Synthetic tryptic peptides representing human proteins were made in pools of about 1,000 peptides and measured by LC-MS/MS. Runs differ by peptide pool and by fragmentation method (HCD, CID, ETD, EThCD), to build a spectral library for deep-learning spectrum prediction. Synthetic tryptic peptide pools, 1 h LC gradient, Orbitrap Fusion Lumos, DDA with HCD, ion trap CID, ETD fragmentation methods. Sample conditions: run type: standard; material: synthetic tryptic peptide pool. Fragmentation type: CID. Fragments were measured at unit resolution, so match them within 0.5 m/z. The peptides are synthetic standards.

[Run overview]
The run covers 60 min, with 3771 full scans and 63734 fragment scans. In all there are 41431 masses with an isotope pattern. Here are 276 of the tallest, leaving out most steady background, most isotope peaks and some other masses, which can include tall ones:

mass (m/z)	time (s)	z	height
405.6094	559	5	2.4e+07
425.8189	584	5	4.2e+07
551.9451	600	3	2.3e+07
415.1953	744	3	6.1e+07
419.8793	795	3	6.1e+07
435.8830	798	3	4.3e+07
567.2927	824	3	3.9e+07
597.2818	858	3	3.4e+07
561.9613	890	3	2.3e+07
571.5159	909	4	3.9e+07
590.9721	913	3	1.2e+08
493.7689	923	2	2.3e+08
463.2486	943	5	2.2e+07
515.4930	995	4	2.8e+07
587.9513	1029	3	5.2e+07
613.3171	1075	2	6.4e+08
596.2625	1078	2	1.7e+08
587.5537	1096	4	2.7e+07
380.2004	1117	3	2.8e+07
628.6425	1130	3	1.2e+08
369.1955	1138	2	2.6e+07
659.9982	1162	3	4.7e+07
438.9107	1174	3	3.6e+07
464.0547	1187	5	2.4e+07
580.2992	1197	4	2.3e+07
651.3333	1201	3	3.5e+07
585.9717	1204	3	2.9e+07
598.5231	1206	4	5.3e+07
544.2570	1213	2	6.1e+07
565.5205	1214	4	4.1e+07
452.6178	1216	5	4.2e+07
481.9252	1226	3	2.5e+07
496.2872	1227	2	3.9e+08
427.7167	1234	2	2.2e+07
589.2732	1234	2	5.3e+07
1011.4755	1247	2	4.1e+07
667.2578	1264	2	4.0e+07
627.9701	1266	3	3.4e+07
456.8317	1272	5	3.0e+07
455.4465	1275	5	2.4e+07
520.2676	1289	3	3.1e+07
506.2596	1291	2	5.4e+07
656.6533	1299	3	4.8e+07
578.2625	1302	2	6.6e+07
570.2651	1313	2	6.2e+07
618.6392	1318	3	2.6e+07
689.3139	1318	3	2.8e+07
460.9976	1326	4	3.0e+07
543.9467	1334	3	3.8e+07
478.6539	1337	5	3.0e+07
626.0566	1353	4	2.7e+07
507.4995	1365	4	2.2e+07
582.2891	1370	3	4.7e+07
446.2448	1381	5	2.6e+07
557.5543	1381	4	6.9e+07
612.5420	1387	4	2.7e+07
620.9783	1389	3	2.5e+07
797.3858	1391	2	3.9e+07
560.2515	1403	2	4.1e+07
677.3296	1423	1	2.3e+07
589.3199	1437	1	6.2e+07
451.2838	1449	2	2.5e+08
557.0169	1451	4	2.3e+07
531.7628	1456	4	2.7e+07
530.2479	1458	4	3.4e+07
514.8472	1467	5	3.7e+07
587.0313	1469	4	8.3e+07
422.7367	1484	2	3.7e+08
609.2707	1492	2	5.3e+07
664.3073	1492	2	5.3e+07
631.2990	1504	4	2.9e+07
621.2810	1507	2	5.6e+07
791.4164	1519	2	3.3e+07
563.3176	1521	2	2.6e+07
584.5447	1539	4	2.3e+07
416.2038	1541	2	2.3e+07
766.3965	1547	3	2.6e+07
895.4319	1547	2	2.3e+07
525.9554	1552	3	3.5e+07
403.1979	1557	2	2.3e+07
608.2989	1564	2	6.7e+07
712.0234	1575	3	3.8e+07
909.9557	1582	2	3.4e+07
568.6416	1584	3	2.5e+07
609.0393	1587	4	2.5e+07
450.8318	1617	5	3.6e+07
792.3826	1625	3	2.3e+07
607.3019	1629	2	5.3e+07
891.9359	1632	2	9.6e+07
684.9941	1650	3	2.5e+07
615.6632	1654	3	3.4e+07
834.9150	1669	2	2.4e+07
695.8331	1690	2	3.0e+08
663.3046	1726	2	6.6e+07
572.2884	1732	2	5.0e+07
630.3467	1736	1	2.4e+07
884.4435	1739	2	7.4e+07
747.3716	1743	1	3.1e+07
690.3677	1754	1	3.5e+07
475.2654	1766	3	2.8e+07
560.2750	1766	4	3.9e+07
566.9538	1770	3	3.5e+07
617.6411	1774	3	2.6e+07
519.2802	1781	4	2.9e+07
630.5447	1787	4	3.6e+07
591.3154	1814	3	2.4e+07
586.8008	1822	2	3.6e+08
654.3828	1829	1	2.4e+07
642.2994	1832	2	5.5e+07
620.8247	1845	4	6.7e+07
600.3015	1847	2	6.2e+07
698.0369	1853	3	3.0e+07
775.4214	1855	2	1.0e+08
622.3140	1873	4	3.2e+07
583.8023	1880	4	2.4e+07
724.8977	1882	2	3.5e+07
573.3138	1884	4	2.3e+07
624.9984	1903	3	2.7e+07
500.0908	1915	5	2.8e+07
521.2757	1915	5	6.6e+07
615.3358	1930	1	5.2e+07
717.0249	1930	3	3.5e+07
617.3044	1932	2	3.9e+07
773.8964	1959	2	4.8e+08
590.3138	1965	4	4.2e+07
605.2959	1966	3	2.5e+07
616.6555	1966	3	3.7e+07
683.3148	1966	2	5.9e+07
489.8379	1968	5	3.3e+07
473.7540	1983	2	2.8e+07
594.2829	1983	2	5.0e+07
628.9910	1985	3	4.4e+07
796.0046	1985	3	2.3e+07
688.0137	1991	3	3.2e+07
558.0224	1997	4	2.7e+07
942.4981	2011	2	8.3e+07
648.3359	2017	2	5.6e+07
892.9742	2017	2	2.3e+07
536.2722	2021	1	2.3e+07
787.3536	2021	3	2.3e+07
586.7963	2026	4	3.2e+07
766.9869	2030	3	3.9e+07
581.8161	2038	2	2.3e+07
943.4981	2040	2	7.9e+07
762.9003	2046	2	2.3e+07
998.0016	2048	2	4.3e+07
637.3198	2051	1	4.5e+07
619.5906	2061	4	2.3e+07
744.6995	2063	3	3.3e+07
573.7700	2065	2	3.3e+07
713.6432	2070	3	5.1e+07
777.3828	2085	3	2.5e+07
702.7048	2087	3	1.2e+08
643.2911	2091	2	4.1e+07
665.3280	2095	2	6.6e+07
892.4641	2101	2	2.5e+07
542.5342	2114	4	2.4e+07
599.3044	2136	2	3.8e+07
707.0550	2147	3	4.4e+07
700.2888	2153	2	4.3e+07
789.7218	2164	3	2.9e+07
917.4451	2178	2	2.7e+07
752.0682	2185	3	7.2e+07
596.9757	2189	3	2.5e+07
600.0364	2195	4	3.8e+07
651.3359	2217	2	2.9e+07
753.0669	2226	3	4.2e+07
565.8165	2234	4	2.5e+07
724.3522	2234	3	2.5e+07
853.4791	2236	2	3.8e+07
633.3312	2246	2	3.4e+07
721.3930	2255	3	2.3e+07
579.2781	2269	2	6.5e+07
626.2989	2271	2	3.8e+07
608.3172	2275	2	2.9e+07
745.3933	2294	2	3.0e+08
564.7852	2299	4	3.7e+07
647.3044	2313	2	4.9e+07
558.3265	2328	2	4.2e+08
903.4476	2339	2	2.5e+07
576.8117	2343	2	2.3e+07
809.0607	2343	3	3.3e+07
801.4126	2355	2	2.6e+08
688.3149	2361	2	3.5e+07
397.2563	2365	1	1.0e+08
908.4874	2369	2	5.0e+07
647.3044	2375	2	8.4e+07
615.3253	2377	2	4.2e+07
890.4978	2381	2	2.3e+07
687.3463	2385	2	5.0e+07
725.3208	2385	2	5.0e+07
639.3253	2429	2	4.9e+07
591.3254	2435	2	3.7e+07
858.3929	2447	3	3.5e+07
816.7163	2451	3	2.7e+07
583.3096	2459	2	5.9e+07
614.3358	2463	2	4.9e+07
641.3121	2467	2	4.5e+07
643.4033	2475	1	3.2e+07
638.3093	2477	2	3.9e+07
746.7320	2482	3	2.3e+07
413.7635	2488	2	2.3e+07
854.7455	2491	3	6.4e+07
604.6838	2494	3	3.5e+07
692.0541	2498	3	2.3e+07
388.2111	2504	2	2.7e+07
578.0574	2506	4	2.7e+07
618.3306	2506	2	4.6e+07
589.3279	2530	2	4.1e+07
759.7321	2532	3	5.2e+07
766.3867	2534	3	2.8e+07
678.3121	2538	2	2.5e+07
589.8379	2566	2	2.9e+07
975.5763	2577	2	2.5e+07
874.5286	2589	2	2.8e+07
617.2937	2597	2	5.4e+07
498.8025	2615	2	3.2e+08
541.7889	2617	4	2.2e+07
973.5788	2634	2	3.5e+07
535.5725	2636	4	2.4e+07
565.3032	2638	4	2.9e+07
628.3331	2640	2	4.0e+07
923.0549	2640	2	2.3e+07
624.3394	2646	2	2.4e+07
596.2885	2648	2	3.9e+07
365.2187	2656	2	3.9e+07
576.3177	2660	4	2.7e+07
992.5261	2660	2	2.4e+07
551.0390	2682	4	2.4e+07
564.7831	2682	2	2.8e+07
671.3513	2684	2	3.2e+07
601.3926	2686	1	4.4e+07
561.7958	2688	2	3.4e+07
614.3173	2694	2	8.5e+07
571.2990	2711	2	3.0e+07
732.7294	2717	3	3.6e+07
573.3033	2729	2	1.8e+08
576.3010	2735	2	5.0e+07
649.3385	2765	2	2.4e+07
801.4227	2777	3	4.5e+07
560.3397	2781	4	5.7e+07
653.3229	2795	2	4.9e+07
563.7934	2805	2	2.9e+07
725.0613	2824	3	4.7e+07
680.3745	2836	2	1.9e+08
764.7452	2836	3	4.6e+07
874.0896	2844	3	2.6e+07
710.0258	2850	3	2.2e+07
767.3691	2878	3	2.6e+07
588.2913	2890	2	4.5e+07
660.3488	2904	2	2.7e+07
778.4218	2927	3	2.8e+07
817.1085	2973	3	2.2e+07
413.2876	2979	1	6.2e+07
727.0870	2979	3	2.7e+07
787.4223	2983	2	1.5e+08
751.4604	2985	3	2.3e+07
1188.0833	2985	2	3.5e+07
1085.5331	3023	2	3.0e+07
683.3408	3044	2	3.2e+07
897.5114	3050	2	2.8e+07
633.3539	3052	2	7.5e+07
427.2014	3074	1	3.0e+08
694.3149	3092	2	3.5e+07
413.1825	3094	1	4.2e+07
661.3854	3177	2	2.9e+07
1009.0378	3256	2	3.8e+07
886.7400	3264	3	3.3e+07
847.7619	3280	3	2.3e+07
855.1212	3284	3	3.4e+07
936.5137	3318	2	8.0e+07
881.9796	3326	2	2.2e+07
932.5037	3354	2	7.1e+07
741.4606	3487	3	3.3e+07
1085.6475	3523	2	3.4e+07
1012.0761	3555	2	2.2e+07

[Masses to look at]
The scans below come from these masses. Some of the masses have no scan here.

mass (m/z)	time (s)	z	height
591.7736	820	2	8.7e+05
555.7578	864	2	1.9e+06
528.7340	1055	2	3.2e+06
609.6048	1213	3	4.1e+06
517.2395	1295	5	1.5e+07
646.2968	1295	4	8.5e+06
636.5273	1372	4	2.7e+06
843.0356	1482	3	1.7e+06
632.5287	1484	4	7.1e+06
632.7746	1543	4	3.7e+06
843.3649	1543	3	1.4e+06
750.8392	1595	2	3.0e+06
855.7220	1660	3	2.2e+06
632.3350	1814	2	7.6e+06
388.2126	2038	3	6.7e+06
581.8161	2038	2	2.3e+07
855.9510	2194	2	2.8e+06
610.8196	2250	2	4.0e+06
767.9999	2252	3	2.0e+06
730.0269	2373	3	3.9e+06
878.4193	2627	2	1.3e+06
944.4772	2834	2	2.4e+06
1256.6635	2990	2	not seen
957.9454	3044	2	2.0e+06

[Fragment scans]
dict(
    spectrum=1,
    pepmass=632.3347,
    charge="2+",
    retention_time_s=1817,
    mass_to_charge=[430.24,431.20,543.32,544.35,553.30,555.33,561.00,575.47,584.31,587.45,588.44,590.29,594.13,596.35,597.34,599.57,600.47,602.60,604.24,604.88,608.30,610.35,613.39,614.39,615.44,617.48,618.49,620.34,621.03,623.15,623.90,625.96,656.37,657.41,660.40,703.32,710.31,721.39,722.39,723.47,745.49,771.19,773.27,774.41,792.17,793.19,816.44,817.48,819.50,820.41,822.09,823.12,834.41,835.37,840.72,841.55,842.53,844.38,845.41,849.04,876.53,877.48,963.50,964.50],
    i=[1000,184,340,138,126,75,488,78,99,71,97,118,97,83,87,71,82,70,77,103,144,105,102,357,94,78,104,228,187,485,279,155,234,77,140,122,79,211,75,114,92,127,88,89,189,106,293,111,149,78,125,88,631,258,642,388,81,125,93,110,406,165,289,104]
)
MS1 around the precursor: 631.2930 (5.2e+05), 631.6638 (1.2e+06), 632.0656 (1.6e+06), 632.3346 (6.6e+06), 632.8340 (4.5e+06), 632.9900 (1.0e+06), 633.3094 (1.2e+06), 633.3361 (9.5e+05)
Best match: ATSQGYILPEGK, probability 0.99
Fragment annotation:
430.24 y4+
431.20 y4+ isotope
543.32 y5+
544.35 y5+ isotope
590.29 b6-H2O+
608.30 b6+
623.15 precursor-H2O++
656.37 y6+
657.41 y6+ isotope
703.32 b7-H2O+
721.39 b7+
722.39 b7+ isotope
816.44 b8-H2O+
817.48 b8-H2O+ isotope
819.50 y7+
820.41 y7+ isotope
834.41 b8+
835.37 b8+ isotope
876.53 y8+
877.48 y8+ isotope

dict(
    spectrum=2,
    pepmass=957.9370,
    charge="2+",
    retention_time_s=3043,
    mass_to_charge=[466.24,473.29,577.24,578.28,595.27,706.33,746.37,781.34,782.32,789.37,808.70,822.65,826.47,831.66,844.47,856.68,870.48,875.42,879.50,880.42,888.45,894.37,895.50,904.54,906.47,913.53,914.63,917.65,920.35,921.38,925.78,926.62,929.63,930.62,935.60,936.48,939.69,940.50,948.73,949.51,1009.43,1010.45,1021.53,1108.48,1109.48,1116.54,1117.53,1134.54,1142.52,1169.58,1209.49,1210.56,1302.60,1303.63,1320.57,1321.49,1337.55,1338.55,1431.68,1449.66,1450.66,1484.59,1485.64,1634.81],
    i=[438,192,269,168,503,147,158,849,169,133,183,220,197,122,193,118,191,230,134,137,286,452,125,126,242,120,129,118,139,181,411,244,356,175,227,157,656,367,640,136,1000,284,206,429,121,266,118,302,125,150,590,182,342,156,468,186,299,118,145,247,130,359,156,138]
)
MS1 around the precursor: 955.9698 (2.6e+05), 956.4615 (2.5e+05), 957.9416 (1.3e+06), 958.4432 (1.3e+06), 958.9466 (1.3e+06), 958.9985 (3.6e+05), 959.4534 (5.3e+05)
Best match: TTDIFQTVDLWEGKDM(ox), probability 0.90
Fragment annotation:
466.24 y4+
577.24 y5-H2O+
578.28 b5+
595.27 y5+
706.33 b6+
781.34 y6+
782.32 y6+ isotope
789.37 b7-H2O+
875.42 b15++
888.45 b8-H2O+
894.37 y7+
895.50 y7+ isotope
906.47 b8+
948.73 precursor-H2O++
1009.43 y8+
1010.45 y8+ isotope
1021.53 b9+
1108.48 y9+
1109.48 y9+ isotope
1116.54 b10-H2O+
1134.54 b10+
1209.49 y10+
1210.56 y10+ isotope
1302.60 b11-H2O+
1320.57 b11+
1321.49 b11+ isotope
1337.55 y11+
1338.55 y11+ isotope
1431.68 b12-H2O+
1449.66 b12+
1450.66 b12+ isotope
1484.59 y12+
1485.64 y12+ isotope
1634.81 b14+

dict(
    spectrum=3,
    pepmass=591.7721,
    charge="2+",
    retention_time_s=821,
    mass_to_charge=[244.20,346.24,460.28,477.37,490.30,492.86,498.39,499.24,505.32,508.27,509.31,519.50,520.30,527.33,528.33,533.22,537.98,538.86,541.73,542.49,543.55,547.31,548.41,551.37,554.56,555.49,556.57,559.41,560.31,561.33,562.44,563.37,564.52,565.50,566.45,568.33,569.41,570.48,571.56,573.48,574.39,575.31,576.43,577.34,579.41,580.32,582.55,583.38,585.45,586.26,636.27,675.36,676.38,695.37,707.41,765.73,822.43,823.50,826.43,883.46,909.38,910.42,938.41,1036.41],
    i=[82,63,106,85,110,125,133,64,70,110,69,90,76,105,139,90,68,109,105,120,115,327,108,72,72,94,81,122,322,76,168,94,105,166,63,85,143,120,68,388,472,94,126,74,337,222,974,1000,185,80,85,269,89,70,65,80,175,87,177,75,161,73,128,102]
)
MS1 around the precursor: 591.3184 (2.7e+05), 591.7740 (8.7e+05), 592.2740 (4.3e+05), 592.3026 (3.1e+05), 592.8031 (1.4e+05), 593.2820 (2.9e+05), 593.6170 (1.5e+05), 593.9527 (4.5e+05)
Best match: GSESFQSNAQK, probability 0.99
Fragment annotation:
346.24 y3+
460.28 y4+
490.30 b5-H2O+
508.27 b5+
547.31 y5+
548.41 y5+ isotope
582.55 precursor-H2O++
636.27 b6+
675.36 y6+
676.38 y6+ isotope
695.37 a7+
822.43 y7+
823.50 y7+ isotope
909.38 y8+
910.42 y8+ isotope
1036.41 b10+

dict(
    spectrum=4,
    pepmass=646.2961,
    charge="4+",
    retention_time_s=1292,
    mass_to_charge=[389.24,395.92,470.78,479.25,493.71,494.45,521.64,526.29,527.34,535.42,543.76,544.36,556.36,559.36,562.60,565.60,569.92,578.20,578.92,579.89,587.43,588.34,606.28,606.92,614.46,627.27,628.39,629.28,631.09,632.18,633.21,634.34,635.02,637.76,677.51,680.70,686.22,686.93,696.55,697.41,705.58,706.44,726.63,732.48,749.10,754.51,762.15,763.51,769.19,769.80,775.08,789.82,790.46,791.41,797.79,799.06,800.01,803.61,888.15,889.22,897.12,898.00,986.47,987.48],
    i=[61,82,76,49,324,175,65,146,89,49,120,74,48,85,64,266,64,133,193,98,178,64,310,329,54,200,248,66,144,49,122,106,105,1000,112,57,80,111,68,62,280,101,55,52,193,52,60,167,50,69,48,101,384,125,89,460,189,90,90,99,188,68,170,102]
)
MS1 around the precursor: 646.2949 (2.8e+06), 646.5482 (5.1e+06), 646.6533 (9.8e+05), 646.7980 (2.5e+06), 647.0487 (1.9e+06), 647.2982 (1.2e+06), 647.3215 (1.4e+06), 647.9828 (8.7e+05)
Best match: C(cam)VQHYC(cam)HTSPTPGAPVYTHVDR, probability 0.99
Fragment annotation:
389.24 y3+
395.92 y6++
526.29 y4+
543.76 b8++
587.43 b9++
606.28 y11++
627.27 y5+
677.51 b11-H2O++
705.58 y13++
749.10 y14++
763.51 b13++
790.46 y6+
791.41 y6+ isotope
799.06 b14++
803.61 b21+++
897.12 b16++
986.47 y8+
987.48 y8+ isotope

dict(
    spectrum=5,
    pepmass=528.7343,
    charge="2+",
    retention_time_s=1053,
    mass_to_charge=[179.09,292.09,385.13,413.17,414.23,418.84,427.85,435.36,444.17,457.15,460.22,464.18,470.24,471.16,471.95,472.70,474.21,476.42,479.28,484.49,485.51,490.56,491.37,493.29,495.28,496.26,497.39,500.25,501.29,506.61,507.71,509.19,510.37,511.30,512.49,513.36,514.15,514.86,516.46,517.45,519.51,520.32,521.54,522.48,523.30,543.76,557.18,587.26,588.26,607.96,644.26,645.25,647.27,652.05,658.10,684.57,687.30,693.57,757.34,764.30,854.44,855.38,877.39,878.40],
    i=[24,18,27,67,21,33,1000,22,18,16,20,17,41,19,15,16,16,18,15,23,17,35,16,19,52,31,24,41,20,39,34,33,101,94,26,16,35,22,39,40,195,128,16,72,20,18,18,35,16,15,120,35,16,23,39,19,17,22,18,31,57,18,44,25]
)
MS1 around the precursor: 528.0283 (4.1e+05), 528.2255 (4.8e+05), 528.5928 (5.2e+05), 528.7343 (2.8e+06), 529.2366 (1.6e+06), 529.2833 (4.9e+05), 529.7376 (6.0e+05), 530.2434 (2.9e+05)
Best match: SDPLGSTQDH, probability 0.99
Fragment annotation:
385.13 a4+
413.17 b4+
414.23 b4+ isotope
427.85 y8++
470.24 b5+
500.25 y4+
519.51 precursor-H2O++
587.26 y5+
588.26 y5+ isotope
644.26 y6+
645.25 y6+ isotope
854.44 y8+
855.38 y8+ isotope

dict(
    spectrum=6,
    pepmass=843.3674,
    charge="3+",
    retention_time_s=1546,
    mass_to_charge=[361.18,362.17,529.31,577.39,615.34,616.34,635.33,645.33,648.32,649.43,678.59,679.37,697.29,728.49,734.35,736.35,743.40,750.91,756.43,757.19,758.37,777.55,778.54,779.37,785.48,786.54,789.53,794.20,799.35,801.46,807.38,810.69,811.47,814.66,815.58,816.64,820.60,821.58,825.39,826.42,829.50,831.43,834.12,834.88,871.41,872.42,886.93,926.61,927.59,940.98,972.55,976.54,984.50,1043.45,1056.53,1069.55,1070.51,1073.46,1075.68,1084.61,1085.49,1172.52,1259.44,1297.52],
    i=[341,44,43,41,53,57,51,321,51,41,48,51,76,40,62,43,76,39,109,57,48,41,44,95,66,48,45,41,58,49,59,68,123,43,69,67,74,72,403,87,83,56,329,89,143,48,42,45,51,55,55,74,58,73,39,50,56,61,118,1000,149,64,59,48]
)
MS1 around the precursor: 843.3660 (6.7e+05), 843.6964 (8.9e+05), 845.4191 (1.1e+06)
Best match: MERPLEN(deam)GDESPDSQGHATDWR, probability 0.98
Fragment annotation:
361.18 y2+
362.17 y2+ isotope
577.39 y4+
635.33 y11++
648.32 y5+
736.35 b13++
743.40 y13++
756.43 b6+
779.37 b21-H2O+++ or b14++
825.39 y7-NH3+
826.42 y7-NH3+ isotope
829.50 y15++
871.41 b7+
886.93 y16++
940.98 b17++
976.54 b18++
1043.45 b9+
1056.53 y19++
1075.68 b20-H2O++
1084.61 b20++
1259.44 b11+

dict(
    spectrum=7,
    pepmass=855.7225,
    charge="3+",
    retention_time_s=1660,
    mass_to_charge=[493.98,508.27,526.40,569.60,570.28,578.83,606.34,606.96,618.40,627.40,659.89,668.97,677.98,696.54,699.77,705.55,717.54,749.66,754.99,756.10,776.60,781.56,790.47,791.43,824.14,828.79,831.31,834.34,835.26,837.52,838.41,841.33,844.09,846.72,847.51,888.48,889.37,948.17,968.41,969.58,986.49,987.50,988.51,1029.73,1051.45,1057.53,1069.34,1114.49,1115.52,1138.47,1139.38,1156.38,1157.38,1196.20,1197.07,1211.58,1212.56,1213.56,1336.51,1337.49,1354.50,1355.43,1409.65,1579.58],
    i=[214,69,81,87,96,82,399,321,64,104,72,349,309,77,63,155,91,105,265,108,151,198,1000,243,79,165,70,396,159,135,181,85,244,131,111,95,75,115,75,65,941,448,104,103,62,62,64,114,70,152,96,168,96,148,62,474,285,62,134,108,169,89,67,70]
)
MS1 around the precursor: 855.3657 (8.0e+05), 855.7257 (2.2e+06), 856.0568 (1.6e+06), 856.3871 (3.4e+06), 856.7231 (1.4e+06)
Relative to scan 4, the neutral mass is about 17.01 Da lighter. Recurring here: that scan's y8+, y11++ and y13++. Moved by the same mass, divided by the ion's charge: that scan's b9++ to 578.83, b13++ to 754.99, b16++ to 888.48.
Best match: C(pyrocam)VQHYC(cam)HTSPTPGAPVYTHVDR, probability 0.70 / other, probability 0.30
Fragment annotation:
578.83 b9++
606.34 y11++
627.40 b10++ or y5+
668.97 b11-H2O++
677.98 b11++
696.54 y13-H2O++
705.55 y13++
754.99 b13++
790.47 b14++ or y6+
831.31 b6+
888.48 b16++
948.17 y17++
986.49 y8+
987.50 y8+ isotope
1029.73 y18++
1051.45 b8-H2O+
1057.53 y9+
1069.34 b8+
1114.49 y10+
1115.52 y10+ isotope
1138.47 b20++ or b9-H2O+
1156.38 b9+
1157.38 b9+ isotope
1196.20 b21++
1211.58 y11+ or y21++
1336.51 b11-H2O+
1337.49 b11-H2O+ isotope
1354.50 b11+
1355.43 b11+ isotope
1409.65 y13+
1579.58 b14+

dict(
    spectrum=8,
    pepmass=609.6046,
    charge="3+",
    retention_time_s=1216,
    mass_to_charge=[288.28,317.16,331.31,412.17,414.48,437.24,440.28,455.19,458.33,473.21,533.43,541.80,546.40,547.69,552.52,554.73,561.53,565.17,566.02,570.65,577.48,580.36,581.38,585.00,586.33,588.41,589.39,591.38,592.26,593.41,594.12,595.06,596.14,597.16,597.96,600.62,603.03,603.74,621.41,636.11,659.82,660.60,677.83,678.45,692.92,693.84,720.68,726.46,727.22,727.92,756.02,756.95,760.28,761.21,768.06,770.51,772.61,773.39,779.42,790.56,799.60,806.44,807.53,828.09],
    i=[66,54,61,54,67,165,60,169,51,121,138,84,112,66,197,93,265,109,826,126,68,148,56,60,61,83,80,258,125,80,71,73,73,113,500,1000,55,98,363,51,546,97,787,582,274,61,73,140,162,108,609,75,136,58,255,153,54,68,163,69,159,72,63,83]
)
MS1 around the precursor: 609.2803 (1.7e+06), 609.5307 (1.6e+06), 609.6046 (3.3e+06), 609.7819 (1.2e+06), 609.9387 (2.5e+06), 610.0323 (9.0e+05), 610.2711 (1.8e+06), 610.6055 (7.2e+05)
Best match: DGGSGVIM(ox)EHPGEESPGR, probability 0.90
Fragment annotation:
317.16 b4+
455.19 b6-H2O+
473.21 b6+
533.43 y15+++
552.52 y16+++
577.48 b12++
586.33 b7+
603.74 precursor-H2O+++
621.41 y11++
677.83 y12++
727.22 y13++
756.02 y14++
799.60 y15++
828.09 y16++

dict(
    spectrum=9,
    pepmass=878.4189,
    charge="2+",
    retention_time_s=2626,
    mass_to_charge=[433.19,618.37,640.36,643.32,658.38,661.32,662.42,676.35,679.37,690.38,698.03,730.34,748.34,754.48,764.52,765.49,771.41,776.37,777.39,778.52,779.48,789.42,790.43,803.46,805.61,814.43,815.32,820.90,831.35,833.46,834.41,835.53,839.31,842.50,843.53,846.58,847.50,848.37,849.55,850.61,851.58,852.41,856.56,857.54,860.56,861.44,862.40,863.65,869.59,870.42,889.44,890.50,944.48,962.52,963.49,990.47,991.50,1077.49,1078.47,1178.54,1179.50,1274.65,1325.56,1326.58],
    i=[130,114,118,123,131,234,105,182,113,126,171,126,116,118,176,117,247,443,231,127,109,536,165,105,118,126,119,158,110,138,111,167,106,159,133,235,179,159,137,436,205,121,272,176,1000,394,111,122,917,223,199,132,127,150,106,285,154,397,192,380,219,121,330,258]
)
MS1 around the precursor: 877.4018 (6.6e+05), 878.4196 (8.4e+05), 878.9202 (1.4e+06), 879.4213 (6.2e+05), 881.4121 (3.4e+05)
Best match: TTEVFTSTLDDLEER, probability 0.99
Fragment annotation:
433.19 y3+
643.32 y5-H2O+
661.32 y5+ or b6-H2O+
679.37 b6+
748.34 b7-H2O+
776.37 y6+
869.59 precursor-H2O++
889.44 y7+
890.50 y7+ isotope
962.52 b9-H2O+
963.49 b9-H2O+ isotope
990.47 y8+
991.50 y8+ isotope
1077.49 y9+
1078.47 y9+ isotope
1178.54 y10+
1179.50 y10+ isotope
1325.56 y11+
1326.58 y11+ isotope

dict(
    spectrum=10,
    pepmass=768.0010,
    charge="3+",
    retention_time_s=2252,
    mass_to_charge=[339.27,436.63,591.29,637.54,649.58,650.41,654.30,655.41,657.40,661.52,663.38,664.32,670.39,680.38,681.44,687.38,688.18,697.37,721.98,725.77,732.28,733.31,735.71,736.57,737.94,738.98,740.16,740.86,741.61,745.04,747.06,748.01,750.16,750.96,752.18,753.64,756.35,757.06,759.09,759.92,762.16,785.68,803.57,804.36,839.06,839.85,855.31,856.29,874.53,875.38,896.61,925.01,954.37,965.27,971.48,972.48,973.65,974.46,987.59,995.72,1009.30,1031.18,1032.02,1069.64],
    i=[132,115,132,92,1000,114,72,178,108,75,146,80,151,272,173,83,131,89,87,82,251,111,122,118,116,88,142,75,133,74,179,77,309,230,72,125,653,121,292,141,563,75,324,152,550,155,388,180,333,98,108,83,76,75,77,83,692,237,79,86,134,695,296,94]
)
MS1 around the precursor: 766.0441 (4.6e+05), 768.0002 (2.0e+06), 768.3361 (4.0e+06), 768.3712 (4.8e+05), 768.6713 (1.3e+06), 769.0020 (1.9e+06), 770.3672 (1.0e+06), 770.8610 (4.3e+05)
Best match: LDQPTAAYEYYDAGNHWC(cam)K, probability 0.99
Fragment annotation:
649.58 y16+++ or b11-H2O++
657.40 y10++
680.38 b7-NH3+
697.37 b7+
721.98 y11++
762.16 precursor-H2O+++
803.57 y12++
839.06 y13++
874.53 y14++
896.61 b16-H2O++
925.01 y15++
971.48 b9-H2O+
973.65 y16++
987.59 y8+
1069.64 b18-H2O++

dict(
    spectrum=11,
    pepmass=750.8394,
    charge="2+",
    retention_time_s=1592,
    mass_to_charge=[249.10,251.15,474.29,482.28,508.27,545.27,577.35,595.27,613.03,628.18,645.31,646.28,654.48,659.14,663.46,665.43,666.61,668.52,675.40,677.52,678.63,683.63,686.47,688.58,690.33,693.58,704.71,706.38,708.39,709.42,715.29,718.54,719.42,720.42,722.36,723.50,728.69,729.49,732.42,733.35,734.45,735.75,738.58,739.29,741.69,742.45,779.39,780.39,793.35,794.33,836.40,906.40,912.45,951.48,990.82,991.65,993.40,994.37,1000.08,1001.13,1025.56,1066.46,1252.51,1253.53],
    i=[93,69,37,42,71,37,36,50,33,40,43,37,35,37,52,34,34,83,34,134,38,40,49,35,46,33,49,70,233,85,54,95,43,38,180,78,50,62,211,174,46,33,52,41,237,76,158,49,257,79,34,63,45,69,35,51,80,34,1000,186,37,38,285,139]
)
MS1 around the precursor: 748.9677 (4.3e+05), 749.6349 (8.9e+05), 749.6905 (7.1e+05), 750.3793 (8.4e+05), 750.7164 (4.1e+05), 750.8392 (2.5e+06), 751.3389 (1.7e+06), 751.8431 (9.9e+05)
Best match: SKEYSIAGDDSVTE, probability 0.99
Fragment annotation:
249.10 y2+
508.27 b4+
595.27 b5+
677.52 b13++
690.33 b6-H2O+
708.39 b6+
709.42 b6+ isotope
722.36 y7+
723.50 y7+ isotope
741.69 precursor-H2O++
779.39 b7+
780.39 b7+ isotope
793.35 y8+
794.33 y8+ isotope
836.40 b8+
906.40 y9+
951.48 b9+
993.40 y10+
994.37 y10+ isotope
1066.46 b10+
1252.51 b12+
1253.53 b12+ isotope

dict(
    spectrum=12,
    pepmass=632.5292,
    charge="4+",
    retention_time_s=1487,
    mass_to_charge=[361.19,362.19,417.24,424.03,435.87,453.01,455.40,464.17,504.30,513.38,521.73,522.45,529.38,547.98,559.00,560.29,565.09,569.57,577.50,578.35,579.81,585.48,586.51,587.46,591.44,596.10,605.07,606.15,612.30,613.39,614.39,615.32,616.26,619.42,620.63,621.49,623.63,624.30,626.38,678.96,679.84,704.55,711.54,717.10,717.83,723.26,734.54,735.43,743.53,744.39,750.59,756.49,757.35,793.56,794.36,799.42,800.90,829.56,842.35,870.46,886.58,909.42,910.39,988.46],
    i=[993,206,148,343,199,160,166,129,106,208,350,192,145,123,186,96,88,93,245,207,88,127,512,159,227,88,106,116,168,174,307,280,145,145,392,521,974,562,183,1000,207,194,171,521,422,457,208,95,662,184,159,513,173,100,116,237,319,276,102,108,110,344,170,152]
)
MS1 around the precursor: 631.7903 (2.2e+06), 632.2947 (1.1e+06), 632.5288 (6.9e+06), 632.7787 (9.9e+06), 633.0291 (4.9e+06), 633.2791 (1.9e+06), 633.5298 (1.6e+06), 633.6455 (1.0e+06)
Against scan 6, the neutral mass is about 0.99 Da lighter. The peaks in common include scan 6's b6+, y2+, y4+, y13++, y15++ and y16++.
Best match: MERPLENGDESPDSQGHATDWR, probability 0.99
Fragment annotation:
361.19 y2+
362.19 y2+ isotope
417.24 b3+
424.03 y11+++
435.87 b7++
521.73 b9++
560.29 y4-NH3+
577.50 y4+
586.51 b10++
723.26 b20+++
743.53 y13++
756.49 b6+
757.35 b6+ isotope
800.90 y14++
829.56 y15++
842.35 y7+
870.46 b7+
886.58 y16++

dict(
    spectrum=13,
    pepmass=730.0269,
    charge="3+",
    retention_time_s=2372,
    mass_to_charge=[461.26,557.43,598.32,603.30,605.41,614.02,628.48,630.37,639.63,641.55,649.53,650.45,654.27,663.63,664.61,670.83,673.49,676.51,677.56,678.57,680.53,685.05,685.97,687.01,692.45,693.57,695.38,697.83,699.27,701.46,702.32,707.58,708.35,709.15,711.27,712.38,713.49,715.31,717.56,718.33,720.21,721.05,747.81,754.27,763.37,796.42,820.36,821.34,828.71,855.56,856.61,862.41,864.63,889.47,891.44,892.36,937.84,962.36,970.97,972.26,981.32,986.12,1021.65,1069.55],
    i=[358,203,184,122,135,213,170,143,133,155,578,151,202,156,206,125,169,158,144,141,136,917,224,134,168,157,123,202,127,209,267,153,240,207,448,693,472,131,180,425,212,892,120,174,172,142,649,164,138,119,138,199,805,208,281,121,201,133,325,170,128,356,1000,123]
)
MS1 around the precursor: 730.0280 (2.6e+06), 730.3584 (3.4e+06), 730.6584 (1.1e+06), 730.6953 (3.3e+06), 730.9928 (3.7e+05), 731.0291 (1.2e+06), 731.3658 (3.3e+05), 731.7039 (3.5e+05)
Best match: HQVM(ox)INQFVLAAGC(cam)AADQAK, probability 0.99
Fragment annotation:
461.26 y4+
557.43 b9++
603.30 y6+
614.02 b10++
649.53 b11++
685.05 b12++
763.37 y7+
820.36 y8+
821.34 y8+ isotope
864.63 b16++
891.44 y9+
892.36 y9+ isotope
962.36 y10+ or y18++
986.12 b18++
1021.65 b19++

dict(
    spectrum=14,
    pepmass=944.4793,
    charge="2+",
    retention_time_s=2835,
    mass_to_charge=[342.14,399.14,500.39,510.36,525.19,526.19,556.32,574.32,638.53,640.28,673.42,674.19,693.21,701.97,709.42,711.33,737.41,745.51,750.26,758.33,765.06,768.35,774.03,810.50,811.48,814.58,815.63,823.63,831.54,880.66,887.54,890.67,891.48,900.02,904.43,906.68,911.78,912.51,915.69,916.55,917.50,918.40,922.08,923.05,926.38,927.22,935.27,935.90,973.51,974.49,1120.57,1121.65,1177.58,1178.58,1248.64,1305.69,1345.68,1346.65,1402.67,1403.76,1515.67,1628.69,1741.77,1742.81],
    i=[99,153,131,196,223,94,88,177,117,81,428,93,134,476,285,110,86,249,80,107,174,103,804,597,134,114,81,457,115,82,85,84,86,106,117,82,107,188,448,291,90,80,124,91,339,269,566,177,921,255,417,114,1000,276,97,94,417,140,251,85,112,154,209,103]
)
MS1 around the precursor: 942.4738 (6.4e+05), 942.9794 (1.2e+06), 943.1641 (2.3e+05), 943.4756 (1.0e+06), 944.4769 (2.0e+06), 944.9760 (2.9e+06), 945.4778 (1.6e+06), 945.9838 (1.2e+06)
Best match: none found

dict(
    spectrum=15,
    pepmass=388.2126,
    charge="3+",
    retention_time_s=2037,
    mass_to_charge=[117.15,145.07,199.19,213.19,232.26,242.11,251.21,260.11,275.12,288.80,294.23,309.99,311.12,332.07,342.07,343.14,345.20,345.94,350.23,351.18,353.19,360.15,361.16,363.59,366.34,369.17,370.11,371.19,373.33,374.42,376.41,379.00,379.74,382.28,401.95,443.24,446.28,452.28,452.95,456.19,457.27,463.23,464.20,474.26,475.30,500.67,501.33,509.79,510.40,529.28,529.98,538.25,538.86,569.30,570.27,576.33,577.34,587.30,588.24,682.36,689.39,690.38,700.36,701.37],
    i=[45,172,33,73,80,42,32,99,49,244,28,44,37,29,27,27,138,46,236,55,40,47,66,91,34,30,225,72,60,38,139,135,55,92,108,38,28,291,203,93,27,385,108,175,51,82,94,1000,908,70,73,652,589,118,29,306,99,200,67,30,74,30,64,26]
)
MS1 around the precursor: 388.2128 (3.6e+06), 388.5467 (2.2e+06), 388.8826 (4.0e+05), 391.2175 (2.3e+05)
Best match: SGDTLLLLHHG, probability 0.99
Fragment annotation:
117.15 a2+
145.07 b2+
213.19 y2+
232.26 y4++
242.11 b3-H2O+
260.11 b3+
288.80 y5++
343.14 b4-H2O+
345.20 y6++
350.23 y3+
351.18 y3+ isotope
361.16 b4+
382.28 precursor-H2O+++
401.95 y7++
452.28 y8++
456.19 b5-H2O+
457.27 b5-H2O+ isotope
463.23 y4+
464.20 y4+ isotope
474.26 b5+
475.30 b5+ isotope
509.79 y9++
538.25 y10++
569.30 b6-H2O+
570.27 b6-H2O+ isotope
576.33 y5+
577.34 y5+ isotope
587.30 b6+
588.24 b6+ isotope
682.36 b7-H2O+
689.39 y6+
690.38 y6+ isotope
700.36 b7+
701.37 b7+ isotope

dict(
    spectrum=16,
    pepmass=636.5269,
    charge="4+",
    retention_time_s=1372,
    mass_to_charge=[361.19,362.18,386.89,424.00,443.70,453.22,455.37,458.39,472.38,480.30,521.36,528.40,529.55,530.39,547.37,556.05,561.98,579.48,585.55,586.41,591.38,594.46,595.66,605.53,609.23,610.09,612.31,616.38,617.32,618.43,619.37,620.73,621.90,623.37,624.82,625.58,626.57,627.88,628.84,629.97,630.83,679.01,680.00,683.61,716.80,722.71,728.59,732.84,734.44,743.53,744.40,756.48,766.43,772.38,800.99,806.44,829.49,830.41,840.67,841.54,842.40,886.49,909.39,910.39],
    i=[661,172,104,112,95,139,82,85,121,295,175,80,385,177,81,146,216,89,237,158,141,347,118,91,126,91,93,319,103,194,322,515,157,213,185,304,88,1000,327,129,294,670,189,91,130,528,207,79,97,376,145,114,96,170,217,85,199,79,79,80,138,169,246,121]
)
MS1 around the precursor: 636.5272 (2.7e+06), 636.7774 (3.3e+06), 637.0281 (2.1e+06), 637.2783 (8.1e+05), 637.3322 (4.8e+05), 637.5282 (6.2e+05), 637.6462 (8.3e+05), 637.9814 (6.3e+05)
Relative to scan 12, the neutral mass is about 15.99 Da heavier. Recurring here: scan 12's y2+, y7+, y13++, y14++ and y15++. Moved by the same mass, divided by the ion's charge: that scan's b6+ to 772.38, b10++ to 594.46.
Best match: M(ox)ERPLENGDESPDSQGHATDWR, probability 0.99
Fragment annotation:
361.19 y2+
362.18 y2+ isotope
386.89 b6++
472.38 b8++
529.55 y9++ or b9++
594.46 b10++
679.01 y12++
743.53 y13++
772.38 b6+
800.99 y14++
829.49 y15++
842.40 y7+
886.49 b7+ or y16++

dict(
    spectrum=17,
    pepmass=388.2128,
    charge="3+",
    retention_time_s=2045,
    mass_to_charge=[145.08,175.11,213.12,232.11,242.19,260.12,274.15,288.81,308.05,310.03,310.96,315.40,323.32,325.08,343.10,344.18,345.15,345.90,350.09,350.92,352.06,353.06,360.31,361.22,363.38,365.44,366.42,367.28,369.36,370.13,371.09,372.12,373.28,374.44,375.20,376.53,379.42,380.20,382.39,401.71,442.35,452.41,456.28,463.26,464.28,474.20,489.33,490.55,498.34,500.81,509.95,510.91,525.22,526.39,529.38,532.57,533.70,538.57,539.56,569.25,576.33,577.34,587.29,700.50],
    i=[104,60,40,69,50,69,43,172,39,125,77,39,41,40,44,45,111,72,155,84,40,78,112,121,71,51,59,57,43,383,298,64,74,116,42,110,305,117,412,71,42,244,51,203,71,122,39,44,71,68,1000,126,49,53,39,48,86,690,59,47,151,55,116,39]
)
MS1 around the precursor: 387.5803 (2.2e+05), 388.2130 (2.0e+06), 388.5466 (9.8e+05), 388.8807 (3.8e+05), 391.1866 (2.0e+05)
The same precursor as scan 15 and at about the same time. The peaks in common include scan 15's y4+, y5+, y5++, y6++, y7++, y8++, y9++ and y10++.
Best match: SGDTLLLLHHG, probability 0.99
Fragment annotation:
145.08 b2+
213.12 y2+
260.12 b3+
288.81 y5++
343.10 b4-H2O+
345.15 y6++
350.09 y3+
361.22 b4+
382.39 precursor-H2O+++
401.71 y7++
452.41 y8++
463.26 y4+
464.28 y4+ isotope
474.20 b5+
509.95 y9++
538.57 y10++
569.25 b6-H2O+
576.33 y5+
577.34 y5+ isotope
587.29 b6+
700.50 b7+

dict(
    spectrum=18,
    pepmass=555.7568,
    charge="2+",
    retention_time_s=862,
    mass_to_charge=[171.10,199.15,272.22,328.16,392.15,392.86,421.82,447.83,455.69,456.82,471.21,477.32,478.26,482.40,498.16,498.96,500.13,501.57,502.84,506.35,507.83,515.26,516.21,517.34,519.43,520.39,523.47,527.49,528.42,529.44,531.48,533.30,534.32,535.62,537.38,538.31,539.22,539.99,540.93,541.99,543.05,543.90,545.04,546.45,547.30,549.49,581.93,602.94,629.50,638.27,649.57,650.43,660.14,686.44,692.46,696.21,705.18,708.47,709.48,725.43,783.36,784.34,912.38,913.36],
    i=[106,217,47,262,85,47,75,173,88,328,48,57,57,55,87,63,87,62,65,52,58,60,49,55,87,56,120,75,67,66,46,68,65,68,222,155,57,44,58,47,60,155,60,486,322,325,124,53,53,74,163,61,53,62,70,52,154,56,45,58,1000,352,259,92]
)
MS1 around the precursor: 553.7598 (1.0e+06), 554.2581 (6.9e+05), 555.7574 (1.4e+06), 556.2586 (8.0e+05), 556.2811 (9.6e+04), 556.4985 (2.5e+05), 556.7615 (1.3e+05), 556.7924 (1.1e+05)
Best match: VVEPGEQEHS, probability 0.99
Fragment annotation:
171.10 a2+
199.15 b2+
328.16 b3+
392.15 y7++
447.83 y8-H2O++
456.82 y8++
500.13 y4+
546.45 precursor-H2O++
783.36 y7+
784.34 y7+ isotope
912.38 y8+
913.36 y8+ isotope

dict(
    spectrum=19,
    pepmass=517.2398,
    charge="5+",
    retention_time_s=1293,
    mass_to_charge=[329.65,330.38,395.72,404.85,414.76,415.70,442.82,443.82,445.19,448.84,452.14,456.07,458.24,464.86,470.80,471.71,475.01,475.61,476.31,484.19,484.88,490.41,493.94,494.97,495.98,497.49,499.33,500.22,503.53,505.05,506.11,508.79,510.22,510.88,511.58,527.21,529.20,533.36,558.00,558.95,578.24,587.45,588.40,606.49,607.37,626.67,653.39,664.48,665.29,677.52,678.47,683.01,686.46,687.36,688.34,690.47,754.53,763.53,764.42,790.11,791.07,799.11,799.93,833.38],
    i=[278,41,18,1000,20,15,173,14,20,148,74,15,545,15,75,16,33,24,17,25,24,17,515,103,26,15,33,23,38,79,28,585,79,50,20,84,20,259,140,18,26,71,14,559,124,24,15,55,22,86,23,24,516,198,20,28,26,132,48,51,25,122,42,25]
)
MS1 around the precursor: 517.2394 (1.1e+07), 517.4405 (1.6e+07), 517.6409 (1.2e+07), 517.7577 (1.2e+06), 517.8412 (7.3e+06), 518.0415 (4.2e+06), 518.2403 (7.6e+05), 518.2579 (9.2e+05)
The same neutral mass as scan 4, at another charge and at about the same time. The peaks in common include that scan's b13++, b14++ and y11++.
Best match: C(cam)VQHYC(cam)HTSPTPGAPVYTHVDR, probability 0.90
Fragment annotation:
404.85 y11+++
458.24 b11+++
533.36 y15+++ or b14+++
558.00 y10++
606.49 y11++
677.52 b11-H2O++
686.46 b11++ or b18+++
763.53 b13++
799.11 b14++

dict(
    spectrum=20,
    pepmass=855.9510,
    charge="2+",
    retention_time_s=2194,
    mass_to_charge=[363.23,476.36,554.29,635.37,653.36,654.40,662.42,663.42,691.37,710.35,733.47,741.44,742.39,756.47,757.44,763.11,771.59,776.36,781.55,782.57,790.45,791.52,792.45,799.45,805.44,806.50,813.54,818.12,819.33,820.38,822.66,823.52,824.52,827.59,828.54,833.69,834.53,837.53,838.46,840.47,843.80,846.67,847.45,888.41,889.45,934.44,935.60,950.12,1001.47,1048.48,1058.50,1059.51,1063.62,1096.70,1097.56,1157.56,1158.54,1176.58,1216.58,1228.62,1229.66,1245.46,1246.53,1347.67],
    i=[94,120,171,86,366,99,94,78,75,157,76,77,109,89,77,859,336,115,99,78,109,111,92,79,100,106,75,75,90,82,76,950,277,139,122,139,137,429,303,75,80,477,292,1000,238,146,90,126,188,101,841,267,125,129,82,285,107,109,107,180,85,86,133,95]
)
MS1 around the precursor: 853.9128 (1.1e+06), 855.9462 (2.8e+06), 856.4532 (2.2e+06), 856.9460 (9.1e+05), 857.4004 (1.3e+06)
Best match: VSPAGAAVGIPLSEDEAK, probability 0.90
Fragment annotation:
554.29 b7+
635.37 b8-H2O+
653.36 b8+
654.40 b8+ isotope
710.35 b9+
763.11 y16++
805.44 b10-H2O+
806.50 y17++
823.52 b10+
824.52 b10+ isotope
846.67 precursor-H2O++
888.41 y8+
889.45 y8+ isotope
1001.47 y9+
1058.50 y10+
1059.51 y10+ isotope
1157.56 y11+
1158.54 y11+ isotope
1228.62 y12+
1229.66 y12+ isotope

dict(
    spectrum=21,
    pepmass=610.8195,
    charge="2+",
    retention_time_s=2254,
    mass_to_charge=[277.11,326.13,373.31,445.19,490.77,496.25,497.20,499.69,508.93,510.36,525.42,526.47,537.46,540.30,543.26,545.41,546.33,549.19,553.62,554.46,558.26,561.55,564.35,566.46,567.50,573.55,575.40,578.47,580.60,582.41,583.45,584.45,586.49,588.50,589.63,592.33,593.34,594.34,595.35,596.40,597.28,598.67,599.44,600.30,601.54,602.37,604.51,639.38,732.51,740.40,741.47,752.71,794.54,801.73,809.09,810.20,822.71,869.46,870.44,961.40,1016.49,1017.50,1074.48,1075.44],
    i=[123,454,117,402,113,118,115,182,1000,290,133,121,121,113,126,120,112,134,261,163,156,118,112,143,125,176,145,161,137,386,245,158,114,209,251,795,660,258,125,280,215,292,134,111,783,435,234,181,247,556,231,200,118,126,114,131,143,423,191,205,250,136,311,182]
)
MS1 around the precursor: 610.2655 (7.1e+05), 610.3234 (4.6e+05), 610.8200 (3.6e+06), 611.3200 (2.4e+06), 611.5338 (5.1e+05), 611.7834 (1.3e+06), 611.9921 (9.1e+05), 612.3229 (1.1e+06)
Best match: GFFETEHLLK, probability 0.99
Fragment annotation:
373.31 y3+
508.93 y8++
510.36 y4+
582.41 y9++
601.54 precursor-H2O++
639.38 y5+
740.40 y6+
741.47 y6+ isotope
869.46 y7+
870.44 y7+ isotope
961.40 b8+
1016.49 y8+
1017.50 y8+ isotope
1074.48 b9+
1075.44 b9+ isotope

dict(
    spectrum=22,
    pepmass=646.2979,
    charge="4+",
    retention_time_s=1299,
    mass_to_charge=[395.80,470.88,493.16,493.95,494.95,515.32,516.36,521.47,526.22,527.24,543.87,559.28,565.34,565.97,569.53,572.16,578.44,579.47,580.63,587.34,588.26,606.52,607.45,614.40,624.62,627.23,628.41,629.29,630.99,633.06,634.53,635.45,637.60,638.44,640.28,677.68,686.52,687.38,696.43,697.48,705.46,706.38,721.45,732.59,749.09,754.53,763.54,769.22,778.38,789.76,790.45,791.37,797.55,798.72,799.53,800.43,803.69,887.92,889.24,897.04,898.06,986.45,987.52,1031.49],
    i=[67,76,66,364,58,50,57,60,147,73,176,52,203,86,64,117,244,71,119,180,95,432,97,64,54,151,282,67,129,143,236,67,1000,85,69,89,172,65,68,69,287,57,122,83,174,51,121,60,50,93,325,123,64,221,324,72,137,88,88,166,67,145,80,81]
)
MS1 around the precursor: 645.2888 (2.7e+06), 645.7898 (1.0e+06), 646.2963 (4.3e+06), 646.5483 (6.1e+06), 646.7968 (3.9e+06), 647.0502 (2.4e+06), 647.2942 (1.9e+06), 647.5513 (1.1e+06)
Same neutral mass as scan 19, in a different charge state and at about the same time. Recurring here: that scan's b13++, b14++ and y11++.
Best match: C(cam)VQHYC(cam)HTSPTPGAPVYTHVDR, probability 0.99
Fragment annotation:
395.80 y6++
493.95 y8++
526.22 y4+
543.87 b8++
587.34 b9++
606.52 y11++
627.23 y5+
686.52 b11++ or b18+++
705.46 y13++
749.09 y14++
763.54 b13++
790.45 y6+
791.37 y6+ isotope
798.72 b14++
799.53 y15++
887.92 b16-H2O++
889.24 y7+
897.04 b16++
986.45 y8+
987.52 y8+ isotope

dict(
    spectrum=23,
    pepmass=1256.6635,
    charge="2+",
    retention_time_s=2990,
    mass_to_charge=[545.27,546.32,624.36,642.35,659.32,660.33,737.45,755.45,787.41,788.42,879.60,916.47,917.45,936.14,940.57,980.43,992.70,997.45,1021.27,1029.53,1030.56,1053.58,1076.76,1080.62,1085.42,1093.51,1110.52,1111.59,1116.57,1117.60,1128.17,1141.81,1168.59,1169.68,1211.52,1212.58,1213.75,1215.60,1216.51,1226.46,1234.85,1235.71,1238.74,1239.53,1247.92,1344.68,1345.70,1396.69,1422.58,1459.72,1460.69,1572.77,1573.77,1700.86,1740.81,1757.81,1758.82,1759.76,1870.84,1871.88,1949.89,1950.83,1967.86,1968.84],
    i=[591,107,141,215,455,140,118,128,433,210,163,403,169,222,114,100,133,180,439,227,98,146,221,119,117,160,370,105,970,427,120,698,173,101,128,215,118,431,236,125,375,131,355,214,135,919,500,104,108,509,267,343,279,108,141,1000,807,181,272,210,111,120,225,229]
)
Best match: TELQGLIGQLDEVSLEKNPC(cam)IR, probability 0.99
Fragment annotation:
545.27 y4+
546.32 y4+ isotope
624.36 b6-H2O+
642.35 b6+
659.32 y5+
660.33 y5+ isotope
737.45 b7-H2O+
755.45 b7+
787.41 y6+
788.42 y6+ isotope
879.60 y15++
916.47 y7+
917.45 y7+ isotope
936.14 y16++
940.57 b9+
992.70 y17++
1021.27 y18++
1029.53 y8+
1030.56 y8+ isotope
1053.58 b10+
1116.57 y9+
1117.60 y9+ isotope
1141.81 y20++
1168.59 b11+
1169.68 b11+ isotope
1215.60 y10+
1216.51 y10+ isotope
1247.92 precursor-H2O++
1344.68 y11+
1345.70 y11+ isotope
1396.69 b13+
1459.72 y12+
1460.69 y12+ isotope
1572.77 y13+
1573.77 y13+ isotope
1700.86 y14+
1740.81 y15-NH3+
1757.81 y15+
1758.82 y15+ isotope
1870.84 y16+
1871.88 y16+ isotope

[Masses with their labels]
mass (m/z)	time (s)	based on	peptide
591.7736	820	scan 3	GSESFQSNAQK
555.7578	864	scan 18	VVEPGEQEHS
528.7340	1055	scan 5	SDPLGSTQDH
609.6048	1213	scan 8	DGGSGVIM(ox)EHPGEESPGR
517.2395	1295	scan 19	C(cam)VQHYC(cam)HTSPTPGAPVYTHVDR
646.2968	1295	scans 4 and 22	C(cam)VQHYC(cam)HTSPTPGAPVYTHVDR
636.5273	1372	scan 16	M(ox)ERPLENGDESPDSQGHATDWR
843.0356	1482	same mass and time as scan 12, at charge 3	MERPLENGDESPDSQGHATDWR
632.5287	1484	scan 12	MERPLENGDESPDSQGHATDWR
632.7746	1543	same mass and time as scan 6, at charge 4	MERPLEN(deam)GDESPDSQGHATDWR
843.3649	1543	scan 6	MERPLEN(deam)GDESPDSQGHATDWR
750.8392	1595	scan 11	SKEYSIAGDDSVTE
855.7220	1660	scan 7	C(pyrocam)VQHYC(cam)HTSPTPGAPVYTHVDR (uncertain)
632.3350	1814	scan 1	ATSQGYILPEGK
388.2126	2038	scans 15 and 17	SGDTLLLLHHG
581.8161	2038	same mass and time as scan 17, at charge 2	SGDTLLLLHHG
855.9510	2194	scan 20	VSPAGAAVGIPLSEDEAK
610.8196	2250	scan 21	GFFETEHLLK
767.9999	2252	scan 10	LDQPTAAYEYYDAGNHWC(cam)K
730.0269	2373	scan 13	HQVM(ox)INQFVLAAGC(cam)AADQAK
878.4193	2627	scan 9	TTEVFTSTLDDLEER
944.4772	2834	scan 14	not assigned
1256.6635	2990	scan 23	TELQGLIGQLDEVSLEKNPC(cam)IR
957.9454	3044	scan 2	TTDIFQTVDLWEGKDM(ox)